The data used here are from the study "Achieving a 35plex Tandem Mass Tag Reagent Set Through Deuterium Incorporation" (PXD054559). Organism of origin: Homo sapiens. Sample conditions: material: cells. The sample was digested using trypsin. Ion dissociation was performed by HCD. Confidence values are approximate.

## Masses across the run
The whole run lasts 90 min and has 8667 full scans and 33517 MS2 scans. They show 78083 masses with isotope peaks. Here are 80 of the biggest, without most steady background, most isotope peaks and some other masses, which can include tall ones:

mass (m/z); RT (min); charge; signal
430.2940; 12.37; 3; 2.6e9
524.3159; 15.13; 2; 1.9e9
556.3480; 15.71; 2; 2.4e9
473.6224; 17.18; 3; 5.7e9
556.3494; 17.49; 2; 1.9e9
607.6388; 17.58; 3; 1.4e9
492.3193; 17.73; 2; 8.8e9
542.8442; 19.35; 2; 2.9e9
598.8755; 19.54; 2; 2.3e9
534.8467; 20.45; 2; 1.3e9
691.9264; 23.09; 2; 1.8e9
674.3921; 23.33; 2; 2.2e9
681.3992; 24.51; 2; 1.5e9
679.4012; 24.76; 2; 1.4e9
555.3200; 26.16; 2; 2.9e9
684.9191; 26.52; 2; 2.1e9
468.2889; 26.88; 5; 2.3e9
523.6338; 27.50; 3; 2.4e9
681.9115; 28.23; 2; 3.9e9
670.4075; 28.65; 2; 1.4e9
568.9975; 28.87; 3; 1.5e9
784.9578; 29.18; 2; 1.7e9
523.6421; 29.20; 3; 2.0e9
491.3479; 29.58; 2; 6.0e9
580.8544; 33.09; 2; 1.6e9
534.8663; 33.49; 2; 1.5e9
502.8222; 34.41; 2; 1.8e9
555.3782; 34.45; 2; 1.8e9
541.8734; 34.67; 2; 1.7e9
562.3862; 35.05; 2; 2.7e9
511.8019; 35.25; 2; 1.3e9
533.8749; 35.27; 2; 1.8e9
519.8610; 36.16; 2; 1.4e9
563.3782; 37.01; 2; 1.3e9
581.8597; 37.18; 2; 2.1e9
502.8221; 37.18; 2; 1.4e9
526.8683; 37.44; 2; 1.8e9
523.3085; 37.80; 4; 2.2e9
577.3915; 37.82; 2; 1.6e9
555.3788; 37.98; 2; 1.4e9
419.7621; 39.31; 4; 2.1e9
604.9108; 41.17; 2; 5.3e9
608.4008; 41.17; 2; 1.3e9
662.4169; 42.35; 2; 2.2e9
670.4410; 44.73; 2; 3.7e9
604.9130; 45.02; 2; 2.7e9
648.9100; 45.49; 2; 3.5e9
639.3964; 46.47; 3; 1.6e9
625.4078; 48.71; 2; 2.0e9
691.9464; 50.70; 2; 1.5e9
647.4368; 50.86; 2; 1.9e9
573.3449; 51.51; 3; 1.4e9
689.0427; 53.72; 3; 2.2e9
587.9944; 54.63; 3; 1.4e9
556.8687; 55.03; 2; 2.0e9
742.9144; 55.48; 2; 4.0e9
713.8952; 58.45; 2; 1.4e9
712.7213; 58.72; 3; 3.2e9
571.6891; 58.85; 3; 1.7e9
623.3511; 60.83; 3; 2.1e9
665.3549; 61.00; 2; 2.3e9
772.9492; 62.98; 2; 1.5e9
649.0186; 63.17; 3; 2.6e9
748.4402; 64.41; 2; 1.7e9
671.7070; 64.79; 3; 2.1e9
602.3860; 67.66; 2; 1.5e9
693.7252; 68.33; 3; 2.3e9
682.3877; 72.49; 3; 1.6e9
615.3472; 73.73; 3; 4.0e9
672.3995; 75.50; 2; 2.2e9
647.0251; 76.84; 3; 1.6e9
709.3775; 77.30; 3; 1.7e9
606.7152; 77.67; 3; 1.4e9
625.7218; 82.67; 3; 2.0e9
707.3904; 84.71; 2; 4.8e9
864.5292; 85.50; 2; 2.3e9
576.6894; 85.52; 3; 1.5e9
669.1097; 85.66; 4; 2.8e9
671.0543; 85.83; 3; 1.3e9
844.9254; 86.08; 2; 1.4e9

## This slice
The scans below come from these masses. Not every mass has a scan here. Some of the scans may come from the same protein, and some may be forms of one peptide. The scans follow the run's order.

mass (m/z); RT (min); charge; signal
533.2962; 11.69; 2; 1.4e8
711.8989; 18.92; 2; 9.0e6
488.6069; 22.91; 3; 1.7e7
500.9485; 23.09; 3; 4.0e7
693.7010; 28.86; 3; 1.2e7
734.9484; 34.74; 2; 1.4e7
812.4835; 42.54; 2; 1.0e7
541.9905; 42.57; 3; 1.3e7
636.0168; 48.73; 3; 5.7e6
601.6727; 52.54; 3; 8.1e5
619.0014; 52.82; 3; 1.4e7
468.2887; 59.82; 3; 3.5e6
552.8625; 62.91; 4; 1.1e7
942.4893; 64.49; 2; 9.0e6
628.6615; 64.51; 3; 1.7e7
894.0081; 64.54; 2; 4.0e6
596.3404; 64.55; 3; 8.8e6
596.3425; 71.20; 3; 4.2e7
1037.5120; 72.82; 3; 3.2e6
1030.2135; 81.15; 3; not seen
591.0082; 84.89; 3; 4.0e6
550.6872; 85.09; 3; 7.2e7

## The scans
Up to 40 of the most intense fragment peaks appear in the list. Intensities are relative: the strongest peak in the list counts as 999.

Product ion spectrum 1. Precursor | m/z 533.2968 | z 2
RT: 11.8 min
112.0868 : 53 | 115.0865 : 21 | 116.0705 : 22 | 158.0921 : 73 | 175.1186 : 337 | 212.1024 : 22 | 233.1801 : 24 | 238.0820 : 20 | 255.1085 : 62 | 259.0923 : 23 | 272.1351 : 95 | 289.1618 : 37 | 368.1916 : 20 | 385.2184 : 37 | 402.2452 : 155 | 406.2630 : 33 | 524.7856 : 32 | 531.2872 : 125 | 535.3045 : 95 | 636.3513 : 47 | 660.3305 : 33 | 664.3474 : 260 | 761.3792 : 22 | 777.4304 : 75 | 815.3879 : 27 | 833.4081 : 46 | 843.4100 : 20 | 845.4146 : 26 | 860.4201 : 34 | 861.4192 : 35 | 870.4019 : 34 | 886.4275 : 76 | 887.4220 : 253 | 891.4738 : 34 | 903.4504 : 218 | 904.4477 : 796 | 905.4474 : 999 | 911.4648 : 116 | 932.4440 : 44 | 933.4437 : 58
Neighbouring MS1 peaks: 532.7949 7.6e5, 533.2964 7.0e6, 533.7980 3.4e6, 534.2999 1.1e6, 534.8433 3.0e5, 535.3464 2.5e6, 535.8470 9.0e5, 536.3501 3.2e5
Peak identities:
* 112.0868 = R-NH3 immonium
* 158.0921 = y1-NH3
* 175.1186 = y1
* 385.2184 = y4-NH3
* 402.2452 = y4
* 406.2630 = b1
* 524.7856 = parent-NH3++
* 531.2872 = y5
* 535.3045 = b2
* 636.3513 = a3
* 660.3305 = y6
* 664.3474 = b3
* 891.4738 = b6
Interpretation: (+304.21)-TEEAVGR
Estimated probability: 0.90

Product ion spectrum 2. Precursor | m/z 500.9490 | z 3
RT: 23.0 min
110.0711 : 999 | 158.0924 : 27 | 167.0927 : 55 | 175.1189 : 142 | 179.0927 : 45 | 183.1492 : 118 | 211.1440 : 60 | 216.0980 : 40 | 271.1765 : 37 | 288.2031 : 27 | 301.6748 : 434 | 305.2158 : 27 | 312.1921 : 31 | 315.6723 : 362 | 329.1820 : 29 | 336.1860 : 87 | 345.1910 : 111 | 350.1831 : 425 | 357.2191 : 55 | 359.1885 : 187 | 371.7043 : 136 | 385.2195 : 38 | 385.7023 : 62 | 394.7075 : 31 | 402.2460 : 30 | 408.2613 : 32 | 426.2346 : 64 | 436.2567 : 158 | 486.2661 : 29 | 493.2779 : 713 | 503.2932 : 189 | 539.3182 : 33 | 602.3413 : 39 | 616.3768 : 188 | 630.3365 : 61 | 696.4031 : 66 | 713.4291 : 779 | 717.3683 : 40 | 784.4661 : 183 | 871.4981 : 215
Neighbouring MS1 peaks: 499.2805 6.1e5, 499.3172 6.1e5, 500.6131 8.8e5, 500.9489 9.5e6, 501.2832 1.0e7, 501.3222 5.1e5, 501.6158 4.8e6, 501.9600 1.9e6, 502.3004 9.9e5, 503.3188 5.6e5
Peak identities:
* 110.0711 = H immonium
* 158.0924 = y1-NH3
* 175.1189 = y1
* 183.1492 = internal PL-CO
* 211.1440 = internal PL
* 216.0980 = internal TN
* 271.1765 = y2-NH3
* 288.2031 = y2
* 305.2158 = intact tag
* 312.1921 = internal PLT
* 315.6723 = b3++
* 329.1820 = internal LTN
* 350.1831 = b4-H2O++
* 357.2191 = y6++
* 359.1885 = b4++
* 385.2195 = y3-NH3
* 385.7023 = b5-H2O++
* 394.7075 = b5++
* 402.2460 = y3
* 408.2613 = a1
* 426.2346 = internal PLTN
* 436.2567 = b1
* 486.2661 = y4-NH3
* 493.2779 = b2
* 503.2932 = y4
* 539.3182 = internal PLTNI
* 602.3413 = a3
* 616.3768 = y5
* 630.3365 = b3
* 696.4031 = y6-NH3
* 713.4291 = y6
* 717.3683 = b4
* 784.4661 = y7
* 871.4981 = y8
Interpretation: (+304.21)-MGHSAPLTNIR
Estimated probability: 0.99

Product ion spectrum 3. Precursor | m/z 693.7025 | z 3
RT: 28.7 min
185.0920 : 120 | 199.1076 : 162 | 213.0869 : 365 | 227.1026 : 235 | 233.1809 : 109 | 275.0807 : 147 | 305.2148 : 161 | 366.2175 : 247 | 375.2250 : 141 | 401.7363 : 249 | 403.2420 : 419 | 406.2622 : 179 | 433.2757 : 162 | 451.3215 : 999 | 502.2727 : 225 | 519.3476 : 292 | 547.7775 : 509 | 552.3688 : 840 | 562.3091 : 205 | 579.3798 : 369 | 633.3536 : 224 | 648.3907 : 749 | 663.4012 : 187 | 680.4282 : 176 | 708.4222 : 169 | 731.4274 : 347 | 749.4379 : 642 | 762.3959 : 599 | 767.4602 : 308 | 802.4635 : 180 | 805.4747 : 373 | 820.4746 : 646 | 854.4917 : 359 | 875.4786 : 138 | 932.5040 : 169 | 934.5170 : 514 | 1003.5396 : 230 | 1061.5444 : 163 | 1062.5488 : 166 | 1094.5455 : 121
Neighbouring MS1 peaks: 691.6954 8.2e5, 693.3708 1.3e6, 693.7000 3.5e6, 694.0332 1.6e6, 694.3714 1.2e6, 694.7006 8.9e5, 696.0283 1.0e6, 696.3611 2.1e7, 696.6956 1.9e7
Peak identities:
* 275.0807 = internal NC(+57.02)
* 305.2148 = intact tag
* 375.2250 = y4-H2O++
* 406.2622 = b1
* 451.3215 = y1
* 519.3476 = b2
* 552.3688 = y2
* 648.3907 = b3
* 663.4012 = y3-NH3
* 680.4282 = y3
* 731.4274 = b4-H2O
* 749.4379 = b4
* 767.4602 = y4
* 802.4635 = b5-H2O
* 820.4746 = b5
* 854.4917 = y5
* 934.5170 = b6
* 1094.5455 = b7
Interpretation: (+304.21)-TLETANC(+57.02)MSSQTK(+304.21)
Estimated probability: 0.90
Probable co-eluting peptide: (+304.21)-QEAELGEPDPEQK(+304.21) (3+), giving y2 579.3798, b3 633.3536, y3 708.4222, b4 762.3959, y4 805.4747, b5 875.4786, b6 932.5040, b7 1061.5444

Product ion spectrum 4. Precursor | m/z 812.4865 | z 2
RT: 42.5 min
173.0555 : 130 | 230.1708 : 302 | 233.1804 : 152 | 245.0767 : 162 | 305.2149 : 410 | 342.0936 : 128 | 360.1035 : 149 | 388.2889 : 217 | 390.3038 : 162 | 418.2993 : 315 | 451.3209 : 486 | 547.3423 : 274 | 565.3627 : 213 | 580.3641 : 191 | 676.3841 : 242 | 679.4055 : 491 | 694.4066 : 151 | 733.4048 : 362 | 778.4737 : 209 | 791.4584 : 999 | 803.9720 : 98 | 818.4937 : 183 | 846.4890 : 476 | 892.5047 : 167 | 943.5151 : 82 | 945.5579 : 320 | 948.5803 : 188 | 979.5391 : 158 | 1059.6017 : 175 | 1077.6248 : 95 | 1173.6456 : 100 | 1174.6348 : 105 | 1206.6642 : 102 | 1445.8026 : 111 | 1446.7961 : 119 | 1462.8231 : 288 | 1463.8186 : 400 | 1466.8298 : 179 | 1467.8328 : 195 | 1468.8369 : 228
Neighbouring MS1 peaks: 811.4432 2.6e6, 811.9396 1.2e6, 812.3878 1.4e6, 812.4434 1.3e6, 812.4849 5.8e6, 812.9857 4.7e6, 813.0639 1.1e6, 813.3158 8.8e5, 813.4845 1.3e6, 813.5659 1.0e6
Peak identities:
* 305.2149 = intact tag
* 390.3038 = a1
* 418.2993 = b1
* 451.3209 = y1
* 547.3423 = b2
* 565.3627 = y2
* 676.3841 = b3
* 679.4055 = y3
* 733.4048 = b4
* 778.4737 = y4
* 803.9720 = parent-NH3++
* 818.4937 = a5
* 846.4890 = b5
* 945.5579 = b6
* 948.5803 = y6
* 1059.6017 = b7
* 1077.6248 = y7
* 1173.6456 = b8
* 1206.6642 = y8
Interpretation: (+304.21)-LEEGLVNNK(+304.21)
Estimated probability: 0.99

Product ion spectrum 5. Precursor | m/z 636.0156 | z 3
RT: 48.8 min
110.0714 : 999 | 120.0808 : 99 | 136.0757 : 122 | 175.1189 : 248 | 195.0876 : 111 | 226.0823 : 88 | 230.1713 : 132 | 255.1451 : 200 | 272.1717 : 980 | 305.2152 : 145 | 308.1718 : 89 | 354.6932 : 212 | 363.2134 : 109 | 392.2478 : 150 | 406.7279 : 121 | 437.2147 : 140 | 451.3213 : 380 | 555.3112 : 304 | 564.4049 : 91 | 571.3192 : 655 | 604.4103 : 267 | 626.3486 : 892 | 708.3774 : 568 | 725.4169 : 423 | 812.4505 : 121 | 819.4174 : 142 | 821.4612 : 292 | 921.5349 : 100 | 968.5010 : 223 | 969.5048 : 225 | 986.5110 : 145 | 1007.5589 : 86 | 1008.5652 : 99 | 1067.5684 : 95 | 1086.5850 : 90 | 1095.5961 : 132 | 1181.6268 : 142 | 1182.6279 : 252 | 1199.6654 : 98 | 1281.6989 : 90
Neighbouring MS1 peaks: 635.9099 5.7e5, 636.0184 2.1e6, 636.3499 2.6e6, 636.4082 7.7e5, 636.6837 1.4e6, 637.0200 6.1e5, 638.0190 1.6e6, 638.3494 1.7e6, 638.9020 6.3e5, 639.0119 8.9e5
Peak identities:
* 110.0714 = H immonium
* 136.0757 = Y immonium
* 175.1189 = y1
* 195.0876 = internal HG
* 255.1451 = y2-NH3
* 272.1717 = y2
* 305.2152 = intact tag
* 308.1718 = internal LHG
* 354.6932 = y6++
* 392.2478 = b1
* 437.2147 = internal HGIE
* 555.3112 = b2
* 571.3192 = y5
* 626.3486 = b3
* 708.3774 = y6
* 725.4169 = b4
* 812.4505 = b5
* 821.4612 = y7
* 968.5010 = b7-H2O
* 969.5048 = b7-H2O isotope
* 986.5110 = b7
* 1007.5589 = y9
* 1008.5652 = y9 isotope
* 1067.5684 = b8-H2O
* 1181.6268 = y11
Interpretation: (+304.21)-SYAVSSSVLHGIEPR
Estimated probability: 0.99

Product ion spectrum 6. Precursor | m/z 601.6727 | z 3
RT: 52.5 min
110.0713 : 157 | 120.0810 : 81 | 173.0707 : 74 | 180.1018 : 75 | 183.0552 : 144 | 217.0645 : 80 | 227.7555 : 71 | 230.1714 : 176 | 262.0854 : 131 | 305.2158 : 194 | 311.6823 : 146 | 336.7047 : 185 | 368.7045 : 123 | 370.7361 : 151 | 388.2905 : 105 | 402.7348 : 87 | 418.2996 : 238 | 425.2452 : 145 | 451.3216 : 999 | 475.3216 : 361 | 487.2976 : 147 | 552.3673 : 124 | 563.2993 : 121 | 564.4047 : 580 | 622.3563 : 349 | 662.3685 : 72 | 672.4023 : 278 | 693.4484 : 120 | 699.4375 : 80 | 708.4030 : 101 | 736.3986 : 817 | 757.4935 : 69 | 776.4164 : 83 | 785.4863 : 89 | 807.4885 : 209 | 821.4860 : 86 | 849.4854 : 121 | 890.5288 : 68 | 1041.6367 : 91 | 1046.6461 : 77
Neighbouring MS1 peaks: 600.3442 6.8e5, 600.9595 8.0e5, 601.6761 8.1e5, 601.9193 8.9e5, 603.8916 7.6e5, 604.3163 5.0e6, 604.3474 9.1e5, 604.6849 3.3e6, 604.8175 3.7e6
Peak identities:
* 262.0854 = internal M(+15.99)N
* 305.2158 = intact tag
* 418.2996 = b1
* 451.3216 = y1
* 475.3216 = b2
* 564.4047 = y2
* 622.3563 = b3
* 672.4023 = b4-CH4SO
* 693.4484 = y3
* 708.4030 = a4
* 736.3986 = b4
* 785.4863 = b5-CH4SO
* 807.4885 = y4
* 821.4860 = a5
* 849.4854 = b5
* 890.5288 = y5-CH4SO
Interpretation: (+304.21)-LGM(+15.99)NLM(+15.99)NELK(+304.21)
Estimated probability: 0.99

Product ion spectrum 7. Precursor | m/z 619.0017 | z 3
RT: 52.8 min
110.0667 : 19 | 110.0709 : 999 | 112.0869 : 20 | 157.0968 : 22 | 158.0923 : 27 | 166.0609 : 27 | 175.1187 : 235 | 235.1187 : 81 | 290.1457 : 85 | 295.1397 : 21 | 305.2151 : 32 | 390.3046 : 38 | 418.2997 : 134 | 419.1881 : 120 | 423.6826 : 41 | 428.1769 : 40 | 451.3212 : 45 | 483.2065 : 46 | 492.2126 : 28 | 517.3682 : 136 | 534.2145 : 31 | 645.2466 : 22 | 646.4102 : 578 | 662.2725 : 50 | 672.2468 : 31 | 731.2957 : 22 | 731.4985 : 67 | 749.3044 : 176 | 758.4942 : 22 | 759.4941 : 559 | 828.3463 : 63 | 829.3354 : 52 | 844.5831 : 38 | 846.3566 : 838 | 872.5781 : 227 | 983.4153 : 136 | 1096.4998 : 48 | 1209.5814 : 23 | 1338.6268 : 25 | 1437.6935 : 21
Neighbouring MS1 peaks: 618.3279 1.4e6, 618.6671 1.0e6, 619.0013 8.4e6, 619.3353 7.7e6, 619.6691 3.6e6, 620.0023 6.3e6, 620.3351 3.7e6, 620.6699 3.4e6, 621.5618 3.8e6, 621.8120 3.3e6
Peak identities:
* 110.0709 = H immonium
* 112.0869 = R-NH3 immonium
* 158.0923 = y1-NH3
* 175.1187 = y1
* 235.1187 = internal HP
* 290.1457 = y2
* 305.2151 = intact tag
* 390.3046 = a1
* 418.2997 = b1
* 419.1881 = y3
* 423.6826 = y7++
* 428.1769 = internal PSQD
* 483.2065 = y8-H2O++
* 492.2126 = y8++
* 517.3682 = b2
* 534.2145 = y4
* 645.2466 = y5-NH3
* 646.4102 = b3
* 662.2725 = y5
* 672.2468 = internal PSQDED
* 731.2957 = y6-H2O
* 731.4985 = a4
* 749.3044 = y6
* 759.4941 = b4
* 828.3463 = y7-H2O
* 829.3354 = y7-NH3
* 844.5831 = a5
* 846.3566 = y7
* 872.5781 = b5
* 983.4153 = y8
* 1096.4998 = y9
* 1209.5814 = y10
* 1338.6268 = y11
* 1437.6935 = y12
Interpretation: (+304.21)-LVELIHPSQDEDR
Estimated probability: 0.99

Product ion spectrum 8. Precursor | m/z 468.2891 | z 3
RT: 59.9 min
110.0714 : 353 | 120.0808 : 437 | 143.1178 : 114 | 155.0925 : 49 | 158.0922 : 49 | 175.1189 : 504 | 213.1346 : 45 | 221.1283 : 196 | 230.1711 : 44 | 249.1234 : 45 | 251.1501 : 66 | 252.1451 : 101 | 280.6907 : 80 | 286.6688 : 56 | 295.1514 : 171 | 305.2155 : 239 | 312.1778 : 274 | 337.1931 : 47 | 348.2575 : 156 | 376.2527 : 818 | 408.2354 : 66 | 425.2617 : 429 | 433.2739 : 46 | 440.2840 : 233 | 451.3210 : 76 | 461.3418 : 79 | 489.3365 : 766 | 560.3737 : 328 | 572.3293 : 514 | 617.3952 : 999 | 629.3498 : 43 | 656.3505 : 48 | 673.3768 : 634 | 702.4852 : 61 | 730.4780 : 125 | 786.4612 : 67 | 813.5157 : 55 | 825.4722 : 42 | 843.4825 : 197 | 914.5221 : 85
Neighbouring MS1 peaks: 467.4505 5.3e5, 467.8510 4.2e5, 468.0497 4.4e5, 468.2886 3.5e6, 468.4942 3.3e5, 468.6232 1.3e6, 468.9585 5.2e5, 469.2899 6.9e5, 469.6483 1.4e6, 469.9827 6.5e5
Peak identities:
* 110.0714 = H immonium
* 120.0808 = F immonium
* 158.0922 = y1-NH3
* 175.1189 = y1
* 213.1346 = y3++
* 221.1283 = internal TF-CO
* 249.1234 = internal TF
* 251.1501 = internal LH
* 286.6688 = y4++
* 295.1514 = y2-NH3
* 305.2155 = intact tag
* 312.1778 = y2
* 337.1931 = y5++
* 348.2575 = a1
* 376.2527 = b1
* 408.2354 = y3-NH3
* 425.2617 = y3
* 461.3418 = a2
* 489.3365 = b2
* 560.3737 = b3
* 572.3293 = y4
* 617.3952 = b4
* 656.3505 = y5-NH3
* 673.3768 = y5
* 702.4852 = a5
* 730.4780 = b5
* 786.4612 = y6
* 813.5157 = b6-H2O
* 825.4722 = y7-H2O
* 843.4825 = y7
* 914.5221 = y8
Interpretation: (+304.21)-AIAGLTFLHR
Estimated probability: 0.99

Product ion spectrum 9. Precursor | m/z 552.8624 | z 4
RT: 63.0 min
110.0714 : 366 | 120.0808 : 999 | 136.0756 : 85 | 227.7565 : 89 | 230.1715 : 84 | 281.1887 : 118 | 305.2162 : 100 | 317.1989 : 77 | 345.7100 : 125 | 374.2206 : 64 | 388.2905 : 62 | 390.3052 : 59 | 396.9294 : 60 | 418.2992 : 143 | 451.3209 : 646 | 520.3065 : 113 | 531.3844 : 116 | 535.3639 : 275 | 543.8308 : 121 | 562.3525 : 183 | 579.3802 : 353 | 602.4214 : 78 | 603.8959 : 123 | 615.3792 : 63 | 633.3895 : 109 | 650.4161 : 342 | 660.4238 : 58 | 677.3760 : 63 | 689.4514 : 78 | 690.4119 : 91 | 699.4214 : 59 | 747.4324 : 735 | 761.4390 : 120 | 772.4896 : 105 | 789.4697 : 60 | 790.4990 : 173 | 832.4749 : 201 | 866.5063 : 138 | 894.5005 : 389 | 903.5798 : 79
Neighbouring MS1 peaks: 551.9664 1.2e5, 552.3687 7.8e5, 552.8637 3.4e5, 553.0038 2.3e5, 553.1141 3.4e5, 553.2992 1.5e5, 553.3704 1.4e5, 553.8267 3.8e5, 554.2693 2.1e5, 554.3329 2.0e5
Peak identities:
* 110.0714 = H immonium
* 305.2162 = intact tag
* 390.3052 = a1
* 418.2992 = b1
* 451.3209 = y1
* 531.3844 = b2
* 535.3639 = y4++
* 602.4214 = b3
* 603.8959 = y5++
* 689.4514 = b4
* 772.4896 = b5-H2O
* 790.4990 = b5
* 903.5798 = b6
Interpretation: (+304.21)-LLASTLVHSVK(+304.21)K(+304.21)
Estimated probability: 0.99

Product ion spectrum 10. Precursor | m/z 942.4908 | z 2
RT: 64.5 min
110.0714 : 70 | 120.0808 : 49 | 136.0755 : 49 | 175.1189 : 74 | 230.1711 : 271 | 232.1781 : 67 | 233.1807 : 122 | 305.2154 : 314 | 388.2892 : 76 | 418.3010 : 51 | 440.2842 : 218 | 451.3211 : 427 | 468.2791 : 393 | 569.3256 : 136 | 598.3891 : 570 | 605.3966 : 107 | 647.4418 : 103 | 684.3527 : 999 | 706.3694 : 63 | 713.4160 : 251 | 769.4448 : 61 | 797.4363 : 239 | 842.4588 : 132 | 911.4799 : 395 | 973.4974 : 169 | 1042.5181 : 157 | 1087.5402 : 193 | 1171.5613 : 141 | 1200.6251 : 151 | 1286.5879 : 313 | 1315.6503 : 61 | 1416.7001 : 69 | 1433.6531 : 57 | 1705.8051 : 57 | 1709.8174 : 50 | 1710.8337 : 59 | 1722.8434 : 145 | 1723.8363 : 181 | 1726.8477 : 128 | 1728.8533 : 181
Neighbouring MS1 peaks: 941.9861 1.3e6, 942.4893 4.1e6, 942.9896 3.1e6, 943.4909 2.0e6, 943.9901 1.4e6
Peak identities:
* 120.0808 = F immonium
* 136.0755 = Y immonium
* 305.2154 = intact tag
* 440.2842 = a1
* 451.3211 = y1
* 468.2791 = b1
* 569.3256 = b2
* 598.3891 = y2
* 684.3527 = b3
* 713.4160 = y3
* 769.4448 = a4
* 797.4363 = b4
* 842.4588 = y4
* 911.4799 = b5
* 973.4974 = y5
* 1042.5181 = b6
* 1087.5402 = y6
* 1171.5613 = b7
* 1200.6251 = y7
* 1286.5879 = b8
* 1315.6503 = y8
* 1416.7001 = y9
* 1433.6531 = b9
Interpretation: (+304.21)-YTDINMEDFK(+304.21)
Estimated probability: 0.99

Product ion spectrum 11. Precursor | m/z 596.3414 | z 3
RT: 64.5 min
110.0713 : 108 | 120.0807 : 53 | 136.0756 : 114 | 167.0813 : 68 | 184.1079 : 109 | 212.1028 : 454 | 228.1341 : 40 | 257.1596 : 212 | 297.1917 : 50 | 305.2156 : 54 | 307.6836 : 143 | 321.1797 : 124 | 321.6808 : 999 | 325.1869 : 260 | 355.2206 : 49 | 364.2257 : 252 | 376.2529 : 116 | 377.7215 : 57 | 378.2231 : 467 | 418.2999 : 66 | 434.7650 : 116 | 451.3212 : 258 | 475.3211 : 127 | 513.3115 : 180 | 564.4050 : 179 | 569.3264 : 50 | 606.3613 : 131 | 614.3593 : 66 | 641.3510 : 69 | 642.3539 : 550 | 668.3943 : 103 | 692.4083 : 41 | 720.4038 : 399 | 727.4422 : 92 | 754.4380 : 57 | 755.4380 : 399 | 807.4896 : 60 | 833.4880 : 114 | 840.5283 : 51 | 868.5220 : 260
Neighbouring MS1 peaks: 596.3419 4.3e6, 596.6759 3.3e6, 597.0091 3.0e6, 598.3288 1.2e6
Relative to scan 6, the neutral mass is about 15.99 Da lighter. The peaks in common include scan 6's b1, b2, y1, y2 and y4. Shifted by that mass: that scan's b3 to 606.3613, b4 to 720.4038, b5 to 833.4880.
Peak identities:
* 305.2156 = intact tag
* 418.2999 = b1
* 451.3212 = y1
* 475.3211 = b2
* 564.4050 = y2
* 606.3613 = b3
* 692.4083 = a4
* 720.4038 = b4
* 807.4896 = y4
* 833.4880 = b5
Interpretation: (+304.21)-LGMNLM(+15.99)NELK(+304.21)
Estimated probability: 0.99

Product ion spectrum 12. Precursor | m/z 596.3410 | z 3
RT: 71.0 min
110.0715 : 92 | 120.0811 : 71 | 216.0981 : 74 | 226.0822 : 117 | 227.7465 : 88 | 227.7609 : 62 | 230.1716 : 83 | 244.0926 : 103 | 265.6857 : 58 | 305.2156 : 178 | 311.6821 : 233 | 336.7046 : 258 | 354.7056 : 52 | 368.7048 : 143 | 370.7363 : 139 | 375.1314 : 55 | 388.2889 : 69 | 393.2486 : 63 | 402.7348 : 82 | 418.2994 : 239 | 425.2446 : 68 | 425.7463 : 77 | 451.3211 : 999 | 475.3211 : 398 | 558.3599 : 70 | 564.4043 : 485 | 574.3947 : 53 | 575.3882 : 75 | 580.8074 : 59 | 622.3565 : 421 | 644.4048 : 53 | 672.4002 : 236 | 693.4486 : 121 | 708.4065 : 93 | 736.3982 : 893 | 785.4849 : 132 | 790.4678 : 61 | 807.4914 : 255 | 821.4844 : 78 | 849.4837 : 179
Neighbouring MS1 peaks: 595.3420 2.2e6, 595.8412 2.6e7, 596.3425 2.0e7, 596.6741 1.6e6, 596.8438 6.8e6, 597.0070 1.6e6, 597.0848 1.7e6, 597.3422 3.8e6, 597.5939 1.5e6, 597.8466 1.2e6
Same precursor as scan 11, but 7 min later. A modification may sit on another residue here, which would move the fragments between the two sites. Shared peaks include that scan's b1, b2, y1, y2 and y4.
Peak identities:
* 216.0981 = internal NE-CO
* 226.0822 = internal NE-H2O
* 244.0926 = internal NE
* 305.2156 = intact tag
* 375.1314 = internal MNE
* 418.2994 = b1
* 451.3211 = y1
* 475.3211 = b2
* 558.3599 = b3-CH4SO
* 564.4043 = y2
* 622.3565 = b3
* 672.4002 = b4-CH4SO
* 693.4486 = y3
* 708.4065 = a4
* 736.3982 = b4
* 785.4849 = b5-CH4SO
* 790.4678 = y4-NH3
* 807.4914 = y4
* 821.4844 = a5
* 849.4837 = b5
Interpretation: (+304.21)-LGM(+15.99)NLMNELK(+304.21)
Estimated probability: 0.99

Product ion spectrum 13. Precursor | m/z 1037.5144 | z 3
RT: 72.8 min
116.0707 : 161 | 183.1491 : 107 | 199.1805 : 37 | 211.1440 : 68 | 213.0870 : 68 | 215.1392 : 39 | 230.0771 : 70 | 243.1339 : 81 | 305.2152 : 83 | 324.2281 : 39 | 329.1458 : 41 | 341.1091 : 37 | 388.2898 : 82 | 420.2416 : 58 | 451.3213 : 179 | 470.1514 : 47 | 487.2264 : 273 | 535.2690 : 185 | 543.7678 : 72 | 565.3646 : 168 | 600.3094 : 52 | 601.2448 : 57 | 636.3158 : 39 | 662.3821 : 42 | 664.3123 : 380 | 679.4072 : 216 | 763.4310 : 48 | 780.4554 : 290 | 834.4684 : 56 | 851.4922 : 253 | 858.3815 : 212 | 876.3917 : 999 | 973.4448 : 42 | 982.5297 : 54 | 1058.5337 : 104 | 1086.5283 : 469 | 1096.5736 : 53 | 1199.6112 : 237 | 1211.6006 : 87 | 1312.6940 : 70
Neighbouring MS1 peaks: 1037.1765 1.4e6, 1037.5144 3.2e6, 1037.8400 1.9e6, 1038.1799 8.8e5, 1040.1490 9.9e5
Peak identities:
* 183.1491 = internal PL-CO
* 211.1440 = internal PL
* 213.0870 = internal PD
* 215.1392 = internal LE-CO
* 230.0771 = internal ND
* 243.1339 = internal LE
* 305.2152 = intact tag
* 324.2281 = internal PLI
* 329.1458 = internal NDV
* 420.2416 = b1
* 451.3213 = y1
* 535.2690 = b2
* 565.3646 = y2
* 636.3158 = a3
* 662.3821 = y3-NH3
* 664.3123 = b3
* 679.4072 = y3
* 763.4310 = y4-NH3
* 780.4554 = y4
* 834.4684 = y5-NH3
* 851.4922 = y5
* 858.3815 = b5-H2O
* 876.3917 = b5
* 973.4448 = b6
* 982.5297 = y6
* 1058.5337 = a7
* 1086.5283 = b7
* 1096.5736 = y7
* 1199.6112 = b8
* 1211.6006 = y8
* 1312.6940 = b9
Interpretation: (+304.21)-DDEPDPLILEENDVDNMATNNK(+304.21) at M+1
Estimated probability: 0.98

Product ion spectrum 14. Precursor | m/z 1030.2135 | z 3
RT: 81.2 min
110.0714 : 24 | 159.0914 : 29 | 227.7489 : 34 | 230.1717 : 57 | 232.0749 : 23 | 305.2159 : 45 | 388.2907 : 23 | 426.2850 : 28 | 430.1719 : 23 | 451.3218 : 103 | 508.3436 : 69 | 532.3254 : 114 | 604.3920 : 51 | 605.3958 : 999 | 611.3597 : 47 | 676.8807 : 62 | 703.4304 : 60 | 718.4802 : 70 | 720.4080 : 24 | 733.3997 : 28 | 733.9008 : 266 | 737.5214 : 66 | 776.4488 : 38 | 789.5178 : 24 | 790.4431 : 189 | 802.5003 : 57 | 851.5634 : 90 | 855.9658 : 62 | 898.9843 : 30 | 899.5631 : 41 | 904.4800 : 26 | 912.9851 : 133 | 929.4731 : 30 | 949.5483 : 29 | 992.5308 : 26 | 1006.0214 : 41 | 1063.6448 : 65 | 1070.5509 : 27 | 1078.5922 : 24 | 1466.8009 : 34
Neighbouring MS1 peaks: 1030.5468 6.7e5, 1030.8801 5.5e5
Peak identities:
* 159.0914 = W immonium
* 232.0749 = internal C(+57.02)A
* 305.2159 = intact tag
* 426.2850 = b2++
* 430.1719 = internal NWE
* 451.3218 = y1
* 508.3436 = y2
* 532.3254 = b4++
* 605.3958 = y3
* 611.3597 = b6++
* 676.8807 = b7++
* 718.4802 = y4
* 733.9008 = b8++
* 737.5214 = b1
* 789.5178 = y5
* 790.4431 = b9++
* 851.5634 = b2
* 855.9658 = b10++
* 904.4800 = b11-NH3++
* 912.9851 = b11++
* 949.5483 = y6
* 1006.0214 = b12++
* 1063.6448 = b4
* 1070.5509 = b13++
* 1078.5922 = y7
* 1466.8009 = b8
Interpretation: (+304.21)-K(+304.21)NPDGTMNLMNWEC(+57.02)AIPGK(+304.21)
Estimated probability: 0.99

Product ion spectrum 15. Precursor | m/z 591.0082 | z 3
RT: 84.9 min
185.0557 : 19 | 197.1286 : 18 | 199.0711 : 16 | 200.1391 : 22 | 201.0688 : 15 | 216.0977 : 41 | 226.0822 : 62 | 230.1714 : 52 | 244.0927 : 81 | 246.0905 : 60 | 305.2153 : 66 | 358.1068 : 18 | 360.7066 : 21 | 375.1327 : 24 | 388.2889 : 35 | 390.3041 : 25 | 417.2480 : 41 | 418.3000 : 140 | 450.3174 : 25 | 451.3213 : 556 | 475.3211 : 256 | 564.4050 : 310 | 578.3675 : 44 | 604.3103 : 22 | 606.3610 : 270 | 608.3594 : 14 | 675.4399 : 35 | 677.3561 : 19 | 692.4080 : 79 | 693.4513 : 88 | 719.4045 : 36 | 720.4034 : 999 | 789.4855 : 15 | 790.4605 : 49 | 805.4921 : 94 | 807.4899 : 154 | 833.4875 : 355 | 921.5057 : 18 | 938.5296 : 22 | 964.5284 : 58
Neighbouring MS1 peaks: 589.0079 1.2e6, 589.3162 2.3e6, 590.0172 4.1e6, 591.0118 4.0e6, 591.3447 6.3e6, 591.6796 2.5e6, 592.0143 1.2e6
Relative to scan 12, this peptide measures about 16.00 Da lighter. Shared peaks include scan 12's b1, b2, y1, y2, y3 and y4. Moved by the same mass: scan 12's b3 to 606.3610, b4 to 720.4034, b5 to 833.4875.
Peak identities:
* 216.0977 = internal NE-CO
* 226.0822 = internal NE-H2O
* 244.0927 = internal NE
* 246.0905 = internal MN
* 305.2153 = intact tag
* 375.1327 = internal MNE
* 390.3041 = a1
* 418.3000 = b1
* 451.3213 = y1
* 475.3211 = b2
* 564.4050 = y2
* 578.3675 = a3
* 606.3610 = b3
* 675.4399 = y3-H2O
* 692.4080 = a4
* 693.4513 = y3
* 720.4034 = b4
* 789.4855 = y4-H2O
* 790.4605 = y4-NH3
* 805.4921 = a5
* 807.4899 = y4
* 833.4875 = b5
* 921.5057 = y5-NH3
* 938.5296 = y5
* 964.5284 = b6
Interpretation: (+304.21)-LGMNLMNELK(+304.21)
Estimated probability: 0.99

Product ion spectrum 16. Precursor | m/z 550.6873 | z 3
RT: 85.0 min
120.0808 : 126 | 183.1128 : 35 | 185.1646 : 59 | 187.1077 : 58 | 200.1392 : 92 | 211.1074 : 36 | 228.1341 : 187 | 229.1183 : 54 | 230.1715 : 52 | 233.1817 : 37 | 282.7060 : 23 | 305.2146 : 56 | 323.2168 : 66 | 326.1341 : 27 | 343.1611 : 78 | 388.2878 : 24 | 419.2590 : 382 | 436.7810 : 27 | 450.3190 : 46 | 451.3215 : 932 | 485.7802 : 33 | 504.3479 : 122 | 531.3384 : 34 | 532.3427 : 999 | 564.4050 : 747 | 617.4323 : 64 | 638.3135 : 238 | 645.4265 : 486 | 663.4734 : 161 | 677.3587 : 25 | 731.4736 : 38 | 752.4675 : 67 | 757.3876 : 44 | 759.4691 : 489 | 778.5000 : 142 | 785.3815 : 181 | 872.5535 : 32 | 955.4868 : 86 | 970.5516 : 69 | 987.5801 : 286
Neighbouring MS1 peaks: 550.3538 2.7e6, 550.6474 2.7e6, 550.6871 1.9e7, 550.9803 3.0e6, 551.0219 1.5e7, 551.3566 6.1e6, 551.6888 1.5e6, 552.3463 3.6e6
Peak identities:
* 200.1392 = internal LN-CO
* 228.1341 = internal LN
* 229.1183 = internal LD
* 282.7060 = y2++
* 305.2146 = intact tag
* 343.1611 = internal NLD
* 419.2590 = b1
* 451.3215 = y1
* 504.3479 = a2
* 532.3427 = b2
* 564.4050 = y2
* 617.4323 = a3
* 645.4265 = b3
* 663.4734 = y3
* 731.4736 = a4
* 759.4691 = b4
* 778.5000 = y4
* 872.5535 = b5
* 970.5516 = b6-NH3
* 987.5801 = b6
Interpretation: (+304.21)-NLLNLDVIK(+304.21)
Estimated probability: 0.99

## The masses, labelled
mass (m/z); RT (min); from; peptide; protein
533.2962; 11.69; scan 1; (+304.21)-TEEAVGR; PPP6R2
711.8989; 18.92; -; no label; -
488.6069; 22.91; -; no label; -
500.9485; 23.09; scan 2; (+304.21)-MGHSAPLTNIR; WDR36
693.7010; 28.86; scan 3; (+304.21)-TLETANC(+57.02)MSSQTK(+304.21); CPT1A
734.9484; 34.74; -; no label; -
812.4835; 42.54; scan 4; (+304.21)-LEEGLVNNK(+304.21); WDR36
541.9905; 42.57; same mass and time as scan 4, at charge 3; (+304.21)-LEEGLVNNK(+304.21); WDR36
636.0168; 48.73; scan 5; (+304.21)-SYAVSSSVLHGIEPR; PPP6R2
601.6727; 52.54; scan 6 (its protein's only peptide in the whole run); (+304.21)-LGM(+15.99)NLM(+15.99)NELK(+304.21); TPD52L1 (rests on one peptide)
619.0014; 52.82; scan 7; (+304.21)-LVELIHPSQDEDR; PPP6R2
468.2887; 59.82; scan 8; (+304.21)-AIAGLTFLHR; WDR36
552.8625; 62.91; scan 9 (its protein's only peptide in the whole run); (+304.21)-LLASTLVHSVK(+304.21)K(+304.21); BCLAF1 (rests on one peptide)
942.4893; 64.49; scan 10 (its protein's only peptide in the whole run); (+304.21)-YTDINMEDFK(+304.21); TOPBP1 (rests on one peptide)
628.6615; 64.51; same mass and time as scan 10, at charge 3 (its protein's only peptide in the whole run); (+304.21)-YTDINMEDFK(+304.21); TOPBP1 (rests on one peptide)
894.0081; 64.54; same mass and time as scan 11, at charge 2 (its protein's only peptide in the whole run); (+304.21)-LGMNLM(+15.99)NELK(+304.21); TPD52L1 (rests on one peptide)
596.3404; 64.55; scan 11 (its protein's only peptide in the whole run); (+304.21)-LGMNLM(+15.99)NELK(+304.21); TPD52L1 (rests on one peptide)
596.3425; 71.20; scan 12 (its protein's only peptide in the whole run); (+304.21)-LGM(+15.99)NLMNELK(+304.21); TPD52L1 (rests on one peptide)
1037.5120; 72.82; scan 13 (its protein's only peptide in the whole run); (+304.21)-DDEPDPLILEENDVDNMATNNK(+304.21) at M+1; TOPBP1 (rests on one peptide)
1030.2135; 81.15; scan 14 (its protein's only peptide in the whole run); (+304.21)-K(+304.21)NPDGTMNLMNWEC(+57.02)AIPGK(+304.21); UBE2I (rests on one peptide)
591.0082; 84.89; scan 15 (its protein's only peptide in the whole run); (+304.21)-LGMNLMNELK(+304.21); TPD52L1 (rests on one peptide)
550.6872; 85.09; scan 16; (+304.21)-NLLNLDVIK(+304.21); WDR36

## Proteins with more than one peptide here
- Scans 1, 5 and 7: 3 peptides of Serine/threonine-protein phosphatase 6 regulatory subunit 2 (PPP6R2, O75170). These scans cover residues 195-207, 297-311 and 861-867 of its 966 residues.
- Scans 2, 4, 8 and 16: 4 peptides of WD repeat-containing protein 36 (WDR36, Q8NI36). These scans cover residues 279-288, 320-330, 708-716 and 775-783 of its 895 residues.
- Scans 10 and 13: 2 peptides of DNA topoisomerase 2-binding protein 1 (TOPBP1, Q92547). These scans cover residues 187-196 and 1023-1044 of its 1522 residues.